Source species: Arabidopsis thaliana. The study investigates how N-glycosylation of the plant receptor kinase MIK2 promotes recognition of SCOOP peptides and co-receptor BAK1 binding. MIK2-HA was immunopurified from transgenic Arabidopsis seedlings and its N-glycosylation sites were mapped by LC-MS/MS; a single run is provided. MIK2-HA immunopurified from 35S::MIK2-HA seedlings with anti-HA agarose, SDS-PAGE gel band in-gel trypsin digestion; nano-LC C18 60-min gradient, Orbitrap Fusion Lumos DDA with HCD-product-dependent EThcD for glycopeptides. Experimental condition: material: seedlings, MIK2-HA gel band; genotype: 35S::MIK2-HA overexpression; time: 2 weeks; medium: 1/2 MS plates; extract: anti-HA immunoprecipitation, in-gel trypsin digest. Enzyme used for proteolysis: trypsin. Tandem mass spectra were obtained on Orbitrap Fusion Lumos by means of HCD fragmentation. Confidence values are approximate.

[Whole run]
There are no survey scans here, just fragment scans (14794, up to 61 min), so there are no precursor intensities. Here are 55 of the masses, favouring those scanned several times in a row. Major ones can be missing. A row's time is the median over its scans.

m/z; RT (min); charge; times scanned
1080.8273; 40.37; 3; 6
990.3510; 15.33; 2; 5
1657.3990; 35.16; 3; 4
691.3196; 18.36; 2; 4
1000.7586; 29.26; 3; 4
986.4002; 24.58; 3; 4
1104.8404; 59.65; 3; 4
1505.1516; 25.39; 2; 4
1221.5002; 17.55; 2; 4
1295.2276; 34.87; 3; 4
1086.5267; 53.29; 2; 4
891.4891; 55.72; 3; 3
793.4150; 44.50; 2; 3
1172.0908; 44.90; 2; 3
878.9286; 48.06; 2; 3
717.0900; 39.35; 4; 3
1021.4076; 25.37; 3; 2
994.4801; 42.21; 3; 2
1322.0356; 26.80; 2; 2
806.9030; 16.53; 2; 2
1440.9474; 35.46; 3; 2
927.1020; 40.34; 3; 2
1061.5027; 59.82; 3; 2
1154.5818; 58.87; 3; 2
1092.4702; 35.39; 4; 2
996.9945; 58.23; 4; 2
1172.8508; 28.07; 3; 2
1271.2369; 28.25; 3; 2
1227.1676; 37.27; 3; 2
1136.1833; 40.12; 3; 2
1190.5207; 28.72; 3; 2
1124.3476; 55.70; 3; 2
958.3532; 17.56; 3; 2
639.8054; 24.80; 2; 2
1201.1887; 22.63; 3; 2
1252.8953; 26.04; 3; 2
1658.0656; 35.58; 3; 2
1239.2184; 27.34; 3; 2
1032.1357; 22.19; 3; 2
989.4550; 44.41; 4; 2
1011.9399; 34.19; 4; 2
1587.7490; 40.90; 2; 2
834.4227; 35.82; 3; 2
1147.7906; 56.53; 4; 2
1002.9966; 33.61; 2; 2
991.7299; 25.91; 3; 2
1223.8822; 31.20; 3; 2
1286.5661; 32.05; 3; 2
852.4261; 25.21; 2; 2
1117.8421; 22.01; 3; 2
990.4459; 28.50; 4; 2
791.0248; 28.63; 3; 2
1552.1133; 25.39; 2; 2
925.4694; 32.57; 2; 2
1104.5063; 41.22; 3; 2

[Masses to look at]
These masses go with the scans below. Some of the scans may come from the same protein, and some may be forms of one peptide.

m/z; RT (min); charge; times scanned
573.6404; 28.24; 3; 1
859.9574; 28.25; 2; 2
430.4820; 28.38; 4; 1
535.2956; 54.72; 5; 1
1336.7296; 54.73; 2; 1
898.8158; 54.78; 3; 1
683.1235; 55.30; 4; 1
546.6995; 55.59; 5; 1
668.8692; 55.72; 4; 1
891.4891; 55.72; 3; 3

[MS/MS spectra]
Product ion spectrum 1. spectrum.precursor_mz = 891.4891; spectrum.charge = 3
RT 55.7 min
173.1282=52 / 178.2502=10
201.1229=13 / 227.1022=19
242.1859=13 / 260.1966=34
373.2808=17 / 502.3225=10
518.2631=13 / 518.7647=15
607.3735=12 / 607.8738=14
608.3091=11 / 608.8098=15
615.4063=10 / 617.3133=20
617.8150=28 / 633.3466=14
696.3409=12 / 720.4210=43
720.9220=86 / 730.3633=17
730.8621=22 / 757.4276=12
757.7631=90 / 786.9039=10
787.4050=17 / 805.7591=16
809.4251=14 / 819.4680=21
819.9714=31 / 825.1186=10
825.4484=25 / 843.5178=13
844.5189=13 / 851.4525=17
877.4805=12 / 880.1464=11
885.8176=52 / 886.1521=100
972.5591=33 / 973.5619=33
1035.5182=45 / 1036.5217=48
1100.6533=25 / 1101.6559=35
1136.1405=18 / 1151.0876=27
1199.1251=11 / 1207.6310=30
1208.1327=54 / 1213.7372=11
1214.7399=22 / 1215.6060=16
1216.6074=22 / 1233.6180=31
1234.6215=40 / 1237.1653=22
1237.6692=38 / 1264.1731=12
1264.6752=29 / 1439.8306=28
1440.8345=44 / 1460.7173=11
Marked peaks:
  886.1521 prec-NH3^3 isotope
  885.8176 prec-NH3^3
  173.1282 a2
  1036.5217 b9 isotope
  1035.5182 b9
  1440.8345 y12 isotope
  720.4210 y12^2
  1234.6215 b11 isotope
  260.1966 y2
  973.5619 y8 isotope
  972.5591 y8
  819.9714 y14^2 isotope
  1233.6180 b11
  1439.8306 y12
  617.8150 b11^2 isotope
  1100.6533 y9
  730.8621 b13^2 isotope
  1216.6074 b11-H2O isotope
  819.4680 y14^2
  617.3133 b11^2
  787.4050 b14^2 isotope
  373.2808 y3
  730.3633 b13^2
  1215.6060 b11-H2O
  518.7647 b9^2 isotope
  608.8098 b11-H2O^2 isotope
  607.8738 y10^2 isotope
  809.4251 b7
  844.5189 y7 isotope
  518.2631 b9^2
  201.1229 b2
  242.1859 y2-H2O
  843.5178 y7
  607.3735 y10^2
  696.3409 b6
  1213.7372 y10
  608.3091 b11-H2O^2
  502.3225 y4
  786.9039 b14^2
  615.4063 y5
What it could be:
1. SISDHRLPEPTPEIKEEVLEILK (confidence 99%)

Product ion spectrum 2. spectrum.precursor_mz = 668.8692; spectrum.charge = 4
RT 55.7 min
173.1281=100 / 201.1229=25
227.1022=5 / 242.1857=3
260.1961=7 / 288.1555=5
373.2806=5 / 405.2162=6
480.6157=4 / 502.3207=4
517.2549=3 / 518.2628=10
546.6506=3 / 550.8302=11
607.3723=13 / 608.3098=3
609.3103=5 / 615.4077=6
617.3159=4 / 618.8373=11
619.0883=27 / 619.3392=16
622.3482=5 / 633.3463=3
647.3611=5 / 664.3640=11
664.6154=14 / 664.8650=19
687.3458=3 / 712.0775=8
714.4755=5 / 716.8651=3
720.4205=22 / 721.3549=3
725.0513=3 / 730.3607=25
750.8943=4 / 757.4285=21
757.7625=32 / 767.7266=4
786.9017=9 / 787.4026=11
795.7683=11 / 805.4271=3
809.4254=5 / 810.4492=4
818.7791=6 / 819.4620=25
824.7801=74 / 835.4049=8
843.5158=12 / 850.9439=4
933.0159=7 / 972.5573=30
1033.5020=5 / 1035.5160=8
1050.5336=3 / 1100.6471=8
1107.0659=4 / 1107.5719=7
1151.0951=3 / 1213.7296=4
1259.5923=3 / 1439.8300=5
Same neutral mass as scan 1, in a different charge state and at about the same time. Recurring here: scan 1's y7, y8, y9, y10, y10^2, y12, y12^2 and y14^2.
Marked peaks:
  173.1281 a2
  824.7801 y21^3
  757.7625 y19^3 isotope
  972.5573 y8
  619.0883 y21^4 isotope
  730.3607 b13^2
  201.1229 b2
  819.4620 y14^2
  720.4205 y12^2
  757.4285 y19^3
  664.8650 prec-NH3^4 isotope
  619.3392 y21^4 2nd isotope
  664.6154 prec-NH3^4
  607.3723 y10^2
  843.5158 y7
  550.8302 y9^2
  618.8373 y21^4
  795.7683 y20^3
  787.4026 b14^2 isotope
  664.3640 prec-H2O^4
  518.2628 b9^2
  786.9017 b14^2
  1035.5160 b9
  1100.6471 y9
  260.1961 y2
  615.4077 y5
  405.2162 b7^2
  809.4254 b7
  714.4755 y6
  1439.8300 y12
  227.1022 int PE
  288.1555 b3
  373.2806 y3
  617.3159 b11^2
  502.3207 y4
  1213.7296 y10
  480.6157 y12^3
  850.9439 b15^2
  721.3549 b13-H2O^2
  546.6506 y14^3
  242.1857 y2-H2O
  608.3098 b11-H2O^2
What it could be:
1. SISDHRLPEPTPEIKEEVLEILK (confidence 99%)

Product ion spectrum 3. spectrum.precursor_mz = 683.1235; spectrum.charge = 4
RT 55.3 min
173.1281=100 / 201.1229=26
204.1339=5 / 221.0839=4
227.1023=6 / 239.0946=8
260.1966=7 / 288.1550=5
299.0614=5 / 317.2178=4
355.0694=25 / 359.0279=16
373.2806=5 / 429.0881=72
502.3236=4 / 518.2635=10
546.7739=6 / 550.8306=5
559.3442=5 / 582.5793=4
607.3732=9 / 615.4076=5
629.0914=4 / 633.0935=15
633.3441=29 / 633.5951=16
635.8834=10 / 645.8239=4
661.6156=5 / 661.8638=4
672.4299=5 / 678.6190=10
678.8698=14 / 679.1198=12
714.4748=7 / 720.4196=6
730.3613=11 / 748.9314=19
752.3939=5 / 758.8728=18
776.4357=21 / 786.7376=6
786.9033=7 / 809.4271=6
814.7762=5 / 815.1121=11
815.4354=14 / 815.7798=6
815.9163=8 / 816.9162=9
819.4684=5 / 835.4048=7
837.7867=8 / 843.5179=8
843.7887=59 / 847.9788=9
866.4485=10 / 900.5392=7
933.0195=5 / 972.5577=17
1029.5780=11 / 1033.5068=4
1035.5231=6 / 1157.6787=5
Marked peaks:
  173.1281 a2
  843.7887 y21^3
  633.3441 y21^4 isotope
  201.1229 b2
  776.4357 y19^3
  748.9314 y12^2
  972.5577 y8
  633.5951 y21^4 2nd isotope
  633.0935 y21^4
  678.8698 prec-NH3^4
  679.1198 prec-NH3^4 isotope
  815.1121 y20^3 isotope
  730.3613 b13^2
  518.2635 b9^2
  635.8834 y10^2
  678.6190 prec-H2O^4
  847.9788 y14^2
  843.5179 y7
  714.4748 y6
  786.9033 b14^2
  260.1966 y2
  809.4271 b7
  227.1023 int PE
  1035.5231 b9
  615.4076 y5
  373.2806 y3
  1157.6787 y9
  814.7762 y20^3
  288.1550 b3
  502.3236 y4
What it could be:
1. SISDHRLPEPTPEIK(+57.02)EEVLEILK (confidence 35%)
2. SISDHRLPEPTPEIKEE(+57.02)VLEILK (confidence 10%)
3. SISDHRLPEPTPEIKE(+57.02)EVLEILK (confidence 10%)
4. SISDHRLPEPTPE(+57.02)IKEEVLEILK (confidence 5%)

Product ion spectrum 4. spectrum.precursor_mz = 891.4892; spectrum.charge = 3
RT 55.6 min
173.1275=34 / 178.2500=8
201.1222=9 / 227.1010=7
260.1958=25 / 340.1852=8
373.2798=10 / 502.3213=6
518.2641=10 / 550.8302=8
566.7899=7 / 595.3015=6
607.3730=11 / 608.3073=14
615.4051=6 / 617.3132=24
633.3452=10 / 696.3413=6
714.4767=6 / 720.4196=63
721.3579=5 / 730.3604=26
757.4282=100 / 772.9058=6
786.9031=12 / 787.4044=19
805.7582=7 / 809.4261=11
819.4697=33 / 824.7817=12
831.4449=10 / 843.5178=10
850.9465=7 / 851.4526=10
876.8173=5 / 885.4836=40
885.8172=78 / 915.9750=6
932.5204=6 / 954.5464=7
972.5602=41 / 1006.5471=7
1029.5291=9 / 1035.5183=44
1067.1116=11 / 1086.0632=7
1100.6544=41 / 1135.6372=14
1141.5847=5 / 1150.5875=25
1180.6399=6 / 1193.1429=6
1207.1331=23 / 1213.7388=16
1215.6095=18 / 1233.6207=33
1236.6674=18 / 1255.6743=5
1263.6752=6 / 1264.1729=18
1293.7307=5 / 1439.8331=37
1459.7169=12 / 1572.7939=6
Same precursor as scan 1 and at about the same time. Shared peaks include scan 1's y7, y8, y9, y10, y10^2, y12, y12^2 and y14^2.
Marked peaks:
  885.8172 prec-NH3^3
  720.4196 y12^2
  1035.5183 b9
  972.5602 y8
  1100.6544 y9
  885.4836 prec-H2O^3
  1439.8331 y12
  173.1275 a2
  819.4697 y14^2
  1233.6207 b11
  730.3604 b13^2
  1150.5875 b20^2
  260.1958 y2
  617.3132 b11^2
  1207.1331 b21^2
  787.4044 b14^2 isotope
  1215.6095 b11-H2O
  1236.6674 y21^2
  1213.7388 y10
  608.3073 b11-H2O^2
  1135.6372 y19^2
  824.7817 y21^3
  786.9031 b14^2
  1459.7169 b13
  809.4261 b7
  607.3730 y10^2
  1067.1116 y18^2
  518.2641 b9^2
  843.5178 y7
  373.2798 y3
  851.4526 b15^2 isotope
  201.1222 b2
  1029.5291 b18^2
  340.1852 int LPE
  550.8302 y9^2
  1086.0632 b19^2
  566.7899 b10^2
  850.9465 b15^2
  954.5464 y8-H2O
  227.1010 int PE
  615.4051 y5
  696.3413 b6
  502.3213 y4
  1193.1429 y20^2
  932.5204 y16^2
  1263.6752 b22^2
  1572.7939 b14
  714.4767 y6
  721.3579 b13-H2O^2
  1141.5847 b20-H2O^2
What it could be:
1. SISDHRLPEPTPEIKEEVLEILK (confidence 99%)

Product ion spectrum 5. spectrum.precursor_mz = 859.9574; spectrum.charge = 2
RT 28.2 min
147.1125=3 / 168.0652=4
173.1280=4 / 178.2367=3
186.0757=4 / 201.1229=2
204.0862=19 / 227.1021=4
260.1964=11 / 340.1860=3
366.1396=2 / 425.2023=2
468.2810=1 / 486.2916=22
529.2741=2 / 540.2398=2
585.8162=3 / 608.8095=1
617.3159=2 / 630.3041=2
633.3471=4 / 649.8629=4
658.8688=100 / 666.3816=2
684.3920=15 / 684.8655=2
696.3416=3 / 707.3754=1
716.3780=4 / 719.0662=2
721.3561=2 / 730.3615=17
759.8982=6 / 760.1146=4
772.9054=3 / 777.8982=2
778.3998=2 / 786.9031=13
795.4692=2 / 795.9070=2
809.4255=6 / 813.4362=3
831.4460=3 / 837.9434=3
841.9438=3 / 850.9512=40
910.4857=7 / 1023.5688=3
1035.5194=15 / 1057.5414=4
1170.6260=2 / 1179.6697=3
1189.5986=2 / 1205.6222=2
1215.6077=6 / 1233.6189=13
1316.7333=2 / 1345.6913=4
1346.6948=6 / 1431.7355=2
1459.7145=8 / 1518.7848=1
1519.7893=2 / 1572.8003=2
Relative to scan 1, this peptide measures about 953.55 Da lighter. Shared peaks include that scan's b6, b7, b9, b11, b11^2, b13^2, b14^2 and y2. Moved by the same mass: that scan's y9 to 147.1125 (y1 here), y12 to 486.2916 (y4 here).
Marked peaks:
  658.8688 y11^2
  850.9512 prec-H2O^2
  486.2916 y4
  730.3615 b13^2
  1035.5194 b9
  684.3920 y6
  1233.6189 b11
  786.9031 b14^2
  260.1964 y2
  1459.7145 b13
  910.4857 y8
  809.4255 b7
  1215.6077 b11-H2O
  759.8982 y13^2
  227.1021 int PE
  716.3780 y12^2
  173.1280 a2
  649.8629 y11-H2O^2
  696.3416 b6
  1023.5688 y9
  1179.6697 y10
  340.1860 int LPE
  147.1125 y1
  813.4362 y7
  1205.6222 a11
  617.3159 b11^2
  778.3998 b14-H2O^2 isotope
  721.3561 b13-H2O^2
  777.8982 b14-H2O^2
  540.2398 b5
  666.3816 y6-H2O
  1316.7333 y11
  425.2023 int PEPT
  1572.8003 b14
  201.1229 b2
  1519.7893 y13 isotope
  468.2810 y4-H2O
  1518.7848 y13
  707.3754 y12-H2O^2
What it could be:
1. SISDHRLPEPTPEIK (confidence 99%)

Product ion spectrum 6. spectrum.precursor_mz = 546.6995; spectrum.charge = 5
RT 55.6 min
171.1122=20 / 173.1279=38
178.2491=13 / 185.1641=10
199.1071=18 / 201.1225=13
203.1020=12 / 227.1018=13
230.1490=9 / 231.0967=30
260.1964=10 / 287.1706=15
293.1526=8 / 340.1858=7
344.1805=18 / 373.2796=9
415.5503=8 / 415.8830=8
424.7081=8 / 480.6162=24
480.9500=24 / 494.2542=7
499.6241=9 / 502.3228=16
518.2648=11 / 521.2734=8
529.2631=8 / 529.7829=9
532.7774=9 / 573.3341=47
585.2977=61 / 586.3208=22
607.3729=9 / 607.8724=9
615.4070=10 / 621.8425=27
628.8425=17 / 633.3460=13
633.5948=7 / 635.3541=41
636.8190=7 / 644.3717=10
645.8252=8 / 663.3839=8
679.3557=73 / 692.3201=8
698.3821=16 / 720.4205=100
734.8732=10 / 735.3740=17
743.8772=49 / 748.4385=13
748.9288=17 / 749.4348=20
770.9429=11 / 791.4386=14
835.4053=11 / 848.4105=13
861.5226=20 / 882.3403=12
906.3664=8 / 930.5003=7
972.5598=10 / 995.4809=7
Marked peaks:
  720.4205 y12^2
  173.1279 a2
  480.9500 y12^3 isotope
  480.6162 y12^3
  502.3228 y4
  201.1225 b2
  770.9429 y13^2
  615.4070 y5
  260.1964 y2
  972.5598 y8
  373.2796 y3
  607.8724 y10^2 isotope
  607.3729 y10^2
  645.8252 b11^2
  663.3839 y11-NH3^2
  340.1858 int PEI
  636.8190 b11-H2O^2
What it could be:
1. SISDHRLPE(+57.02)PTPEIKEEVLEILK (confidence 15%)
2. SISD(+57.02)HRLPEPTPEIKEEVLEILK (confidence 10%)
3. SISDH(+57.02)RLPEPTPEIKEEVLEILK (confidence 10%)

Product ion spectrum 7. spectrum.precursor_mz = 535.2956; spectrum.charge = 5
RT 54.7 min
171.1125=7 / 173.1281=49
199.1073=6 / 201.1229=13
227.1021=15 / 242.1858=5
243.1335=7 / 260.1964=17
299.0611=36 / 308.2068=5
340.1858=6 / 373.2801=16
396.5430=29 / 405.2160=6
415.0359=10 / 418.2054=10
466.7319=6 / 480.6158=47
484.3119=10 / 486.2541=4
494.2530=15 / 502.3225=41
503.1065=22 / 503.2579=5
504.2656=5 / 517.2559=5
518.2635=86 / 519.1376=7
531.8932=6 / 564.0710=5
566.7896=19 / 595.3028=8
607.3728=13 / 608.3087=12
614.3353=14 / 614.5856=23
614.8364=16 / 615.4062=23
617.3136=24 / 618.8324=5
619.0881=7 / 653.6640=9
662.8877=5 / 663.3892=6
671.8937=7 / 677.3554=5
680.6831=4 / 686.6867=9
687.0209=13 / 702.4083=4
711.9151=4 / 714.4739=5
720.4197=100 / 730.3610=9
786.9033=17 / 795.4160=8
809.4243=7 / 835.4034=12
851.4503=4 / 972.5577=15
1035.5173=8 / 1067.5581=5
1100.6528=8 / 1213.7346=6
The same neutral mass as scan 1, at another charge. The peaks in common include that scan's y3, y4, y5, y8, y9, y10, y10^2 and y12^2.
Marked peaks:
  720.4197 y12^2
  518.2635 b9^2
  173.1281 a2
  480.6158 y12^3
  502.3225 y4
  617.3136 b11^2
  615.4062 y5
  566.7896 b10^2
  786.9033 b14^2
  260.1964 y2
  373.2801 y3
  227.1021 int PE
  972.5577 y8
  607.3728 y10^2
  201.1229 b2
  687.0209 b18^3 isotope
  608.3087 b11-H2O^2
  484.3119 y4-H2O
  653.6640 b17^3
  686.6867 b18^3
  730.3610 b13^2
  1100.6528 y9
  1035.5173 b9
  243.1335 int EI
  171.1125 int PT-CO
  809.4243 b7
  671.8937 y11^2
  663.3892 y11-H2O^2 isotope
  1213.7346 y10
  531.8932 prec-NH3^5
  340.1858 int LPE
  405.2160 b7^2
  199.1073 int PT
  662.8877 y11-H2O^2
  242.1858 y2-H2O
  308.2068 y5^2
  714.4739 y6
  486.2541 int KEEV
What it could be:
1. SISDHRLPEPTPEIKEEVLEILK (confidence 99%)

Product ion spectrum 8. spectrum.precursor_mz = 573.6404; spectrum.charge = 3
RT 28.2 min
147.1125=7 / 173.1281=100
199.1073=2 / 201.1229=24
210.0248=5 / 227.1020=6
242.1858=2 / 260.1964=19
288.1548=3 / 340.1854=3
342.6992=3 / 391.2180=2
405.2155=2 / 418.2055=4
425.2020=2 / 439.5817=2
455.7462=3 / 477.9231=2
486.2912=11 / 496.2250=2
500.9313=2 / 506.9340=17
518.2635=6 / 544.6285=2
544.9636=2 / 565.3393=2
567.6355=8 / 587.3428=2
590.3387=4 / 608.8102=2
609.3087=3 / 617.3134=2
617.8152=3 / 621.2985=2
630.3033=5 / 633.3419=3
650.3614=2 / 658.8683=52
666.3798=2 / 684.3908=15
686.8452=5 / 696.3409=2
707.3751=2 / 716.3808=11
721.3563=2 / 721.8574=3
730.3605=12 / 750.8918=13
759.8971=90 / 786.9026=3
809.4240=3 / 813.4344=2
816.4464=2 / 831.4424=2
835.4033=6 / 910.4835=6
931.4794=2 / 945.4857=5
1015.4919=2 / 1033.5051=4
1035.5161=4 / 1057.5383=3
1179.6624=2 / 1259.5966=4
The same neutral mass as scan 5, at another charge and at about the same time. Shared peaks include scan 5's y4, y6, y7, y8, y10, y11^2, y12^2 and y13^2.
Marked peaks:
  173.1281 a2
  759.8971 y13^2
  658.8683 y11^2
  201.1229 b2
  260.1964 y2
  506.9340 y13^3
  684.3908 y6
  750.8918 y13-H2O^2
  730.3605 b13^2
  716.3808 y12^2
  486.2912 y4
  567.6355 prec-H2O^3
  147.1125 y1
  518.2635 b9^2
  227.1020 int PE
  910.4835 y8
  590.3387 y10^2
  1035.5161 b9
  288.1548 b3
  455.7462 y8^2
  809.4240 b7
  786.9026 b14^2
  617.8152 b11^2 isotope
  342.6992 y6^2
  340.1854 int LPE
  721.8574 b13-H2O^2 isotope
  813.4344 y7
  650.3614 y11-NH3^2
  425.2020 int PEPT
  544.9636 y14^3 isotope
  477.9231 y12^3
  721.3563 b13-H2O^2
  617.3134 b11^2
  696.3409 b6
  707.3751 y12-H2O^2
  405.2155 b7^2
  587.3428 y5
  199.1073 int PT
  666.3798 y6-H2O
  496.2250 int SDHR
  544.6285 y14^3
  816.4464 y14^2
  1179.6624 y10
  242.1858 y2-H2O
What it could be:
1. SISDHRLPEPTPEIK (confidence 99%)

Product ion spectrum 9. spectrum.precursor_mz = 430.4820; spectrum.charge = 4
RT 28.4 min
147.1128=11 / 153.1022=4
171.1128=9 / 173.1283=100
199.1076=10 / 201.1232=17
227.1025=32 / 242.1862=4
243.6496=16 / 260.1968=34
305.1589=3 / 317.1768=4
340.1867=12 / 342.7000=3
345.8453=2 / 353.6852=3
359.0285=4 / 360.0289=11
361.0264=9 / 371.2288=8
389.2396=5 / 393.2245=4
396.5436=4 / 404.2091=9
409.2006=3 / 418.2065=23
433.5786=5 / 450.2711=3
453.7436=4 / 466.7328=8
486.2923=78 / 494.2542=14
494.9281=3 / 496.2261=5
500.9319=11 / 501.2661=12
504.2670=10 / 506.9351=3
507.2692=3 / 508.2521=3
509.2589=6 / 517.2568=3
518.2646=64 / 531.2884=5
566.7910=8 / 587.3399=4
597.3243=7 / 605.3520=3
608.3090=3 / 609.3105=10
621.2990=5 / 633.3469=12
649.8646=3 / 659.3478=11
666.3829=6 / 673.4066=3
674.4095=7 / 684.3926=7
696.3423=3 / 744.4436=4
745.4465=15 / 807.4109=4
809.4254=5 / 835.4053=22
Same neutral mass as scan 8, at another charge and at about the same time. Recurring here: that scan's b9^2, y1, y2, y4, y5, y6, y6^2 and y13^3.
Marked peaks:
  173.1283 a2
  486.2923 y4
  518.2646 b9^2
  260.1968 y2
  227.1025 int PE
  201.1232 b2
  243.6496 y4^2
  340.1867 int LPE
  147.1128 y1
  199.1076 int PT
  171.1128 int PT-CO
  371.2288 y3-H2O
  566.7910 b10^2
  684.3926 y6
  666.3829 y6-H2O
  509.2589 b9-H2O^2
  809.4254 b7
  389.2396 y3
  496.2261 int SDHR
  453.7436 b8^2
  587.3399 y5
  242.1862 y2-H2O
  649.8646 y11-H2O^2
  507.2692 y13^3 isotope
  608.3090 b11-H2O^2
  696.3423 b6
  506.9351 y13^3
  342.7000 y6^2
  345.8453 b9^3
What it could be:
1. SISDHRLPEPTPEIK (confidence 99%)

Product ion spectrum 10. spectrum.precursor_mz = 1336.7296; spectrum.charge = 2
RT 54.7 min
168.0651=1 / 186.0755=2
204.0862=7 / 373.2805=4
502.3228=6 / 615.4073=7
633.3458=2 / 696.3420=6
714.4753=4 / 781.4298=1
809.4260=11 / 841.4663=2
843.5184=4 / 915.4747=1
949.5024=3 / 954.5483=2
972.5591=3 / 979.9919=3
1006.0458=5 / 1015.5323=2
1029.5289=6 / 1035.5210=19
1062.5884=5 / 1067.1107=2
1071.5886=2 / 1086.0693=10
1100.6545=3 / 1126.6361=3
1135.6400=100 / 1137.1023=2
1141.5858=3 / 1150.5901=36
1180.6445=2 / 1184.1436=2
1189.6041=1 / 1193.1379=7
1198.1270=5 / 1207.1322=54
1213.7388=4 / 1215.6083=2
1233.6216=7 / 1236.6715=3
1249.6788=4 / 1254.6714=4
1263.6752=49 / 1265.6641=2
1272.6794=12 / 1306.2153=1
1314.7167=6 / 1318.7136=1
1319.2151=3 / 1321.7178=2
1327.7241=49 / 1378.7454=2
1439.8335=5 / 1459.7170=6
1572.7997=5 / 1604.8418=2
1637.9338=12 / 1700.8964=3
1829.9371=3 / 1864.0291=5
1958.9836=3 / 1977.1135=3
The same neutral mass as scan 1, at another charge. Shared peaks include scan 1's y3, y4, y5, y7, y8, y9, y10 and y12.
Marked peaks:
  1135.6400 y19^2
  1207.1322 b21^2
  1327.7241 prec-H2O^2
  1263.6752 b22^2
  1150.5901 b20^2
  1035.5210 b9
  1637.9338 y14
  809.4260 b7
  1086.0693 b19^2
  615.4073 y5
  1233.6216 b11
  502.3228 y4
  696.3420 b6
  1459.7170 b13
  1029.5289 b18^2
  1439.8335 y12
  1864.0291 y16
  1572.7997 b14
  1198.1270 b21-H2O^2
  843.5184 y7
  714.4753 y6
  1254.6714 b22-H2O^2
  373.2805 y3
  1213.7388 y10
  979.9919 b17^2
  1100.6545 y9
  1700.8964 b15
  1236.6715 y21^2
  1977.1135 y17
  1126.6361 y19-H2O^2
  1141.5858 b20-H2O^2
  972.5591 y8
  1829.9371 b16
  1958.9836 b17
  1215.6083 b11-H2O
  1067.1107 y18^2
  1184.1436 y20-H2O^2
  954.5483 y8-H2O
  781.4298 a7
  915.4747 b16^2
What it could be:
1. SISDHRLPEPTPEIKEEVLEILK (confidence 99%)

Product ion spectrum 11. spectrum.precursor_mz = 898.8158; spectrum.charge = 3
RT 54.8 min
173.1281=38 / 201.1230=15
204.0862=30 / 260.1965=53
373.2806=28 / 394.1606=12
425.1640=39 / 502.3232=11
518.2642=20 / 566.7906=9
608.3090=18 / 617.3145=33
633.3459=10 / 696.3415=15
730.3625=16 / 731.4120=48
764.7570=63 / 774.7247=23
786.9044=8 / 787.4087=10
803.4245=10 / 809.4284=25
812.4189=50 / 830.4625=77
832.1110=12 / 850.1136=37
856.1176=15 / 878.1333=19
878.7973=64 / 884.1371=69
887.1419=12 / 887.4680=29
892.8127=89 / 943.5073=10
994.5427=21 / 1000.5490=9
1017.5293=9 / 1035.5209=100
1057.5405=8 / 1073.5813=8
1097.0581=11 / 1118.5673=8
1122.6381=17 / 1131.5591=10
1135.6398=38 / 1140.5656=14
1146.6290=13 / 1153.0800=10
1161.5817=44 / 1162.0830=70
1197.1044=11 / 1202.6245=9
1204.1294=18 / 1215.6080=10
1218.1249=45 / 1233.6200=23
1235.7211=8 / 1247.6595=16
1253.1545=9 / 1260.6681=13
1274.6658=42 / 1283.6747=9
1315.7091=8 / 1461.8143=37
Against scan 2, this peptide measures about 21.98 Da heavier. Recurring here: that scan's b9, b9^2, b11^2, b13^2, b14^2, y2, y3 and y4. Shifted by that mass, divided by the ion's charge: that scan's y8 to 994.5427, y9 to 1122.6381, y10 to 1235.7211, y12 to 1461.8143, y12^2 to 731.4120.
Marked peaks:
  1035.5209 b9
  892.8127 prec-H2O^3
  830.4625 y14^2
  1162.0830 b20^2 isotope
  260.1965 y2
  731.4120 y12^2
  1218.1249 b21^2
  1161.5817 b20^2
  1274.6658 b22^2
  173.1281 a2
  1461.8143 y12
  617.3145 b11^2
  373.2806 y3
  809.4284 b7
  1233.6200 b11
  994.5427 y8
  518.2642 b9^2
  608.3090 b11-H2O^2
  1122.6381 y9
  1247.6595 y21^2
  730.3625 b13^2
  201.1230 b2
  696.3415 b6
  1146.6290 y19^2
  832.1110 y21^3
  502.3232 y4
  1097.0581 b19^2
  943.5073 y16^2
  1215.6080 b11-H2O
  787.4087 b14^2 isotope
  566.7906 b10^2
  1235.7211 y10
  786.9044 b14^2
What it could be:
1. SISDHRLPEPTPEIKEEVLEILK plus a sodium ion in place of a proton (+21.982 Da), site not determined (confidence 90%)

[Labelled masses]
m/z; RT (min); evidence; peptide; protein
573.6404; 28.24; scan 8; SISDHRLPEPTPEIK; MIK2
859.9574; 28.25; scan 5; SISDHRLPEPTPEIK; MIK2
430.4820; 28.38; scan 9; SISDHRLPEPTPEIK; MIK2
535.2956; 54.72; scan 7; SISDHRLPEPTPEIKEEVLEILK; MIK2
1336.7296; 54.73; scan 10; SISDHRLPEPTPEIKEEVLEILK; MIK2
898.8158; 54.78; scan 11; SISDHRLPEPTPEIKEEVLEILK with a sodium ion in place of a proton (+21.982 Da) (unlocalised); MIK2
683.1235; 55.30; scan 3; SISDHRLPEPTPEIK(+57.02)EEVLEILK (only a guess); MIK2, if the peptide is right
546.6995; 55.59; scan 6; SISDHRLPE(+57.02)PTPEIKEEVLEILK (only a guess); MIK2, if the peptide is right
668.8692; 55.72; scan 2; SISDHRLPEPTPEIKEEVLEILK; MIK2
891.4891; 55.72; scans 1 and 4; SISDHRLPEPTPEIKEEVLEILK; MIK2

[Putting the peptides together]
- Scans 1, 2, 4, 5, 7, 8, 9, 10 and 11: 2 peptides of MDIS1-interacting receptor like kinase 2 (MIK2, Q8VZG8). These scans cover residues 999-1021 of its 1045 residues. Scans 3 and 6 may belong here too.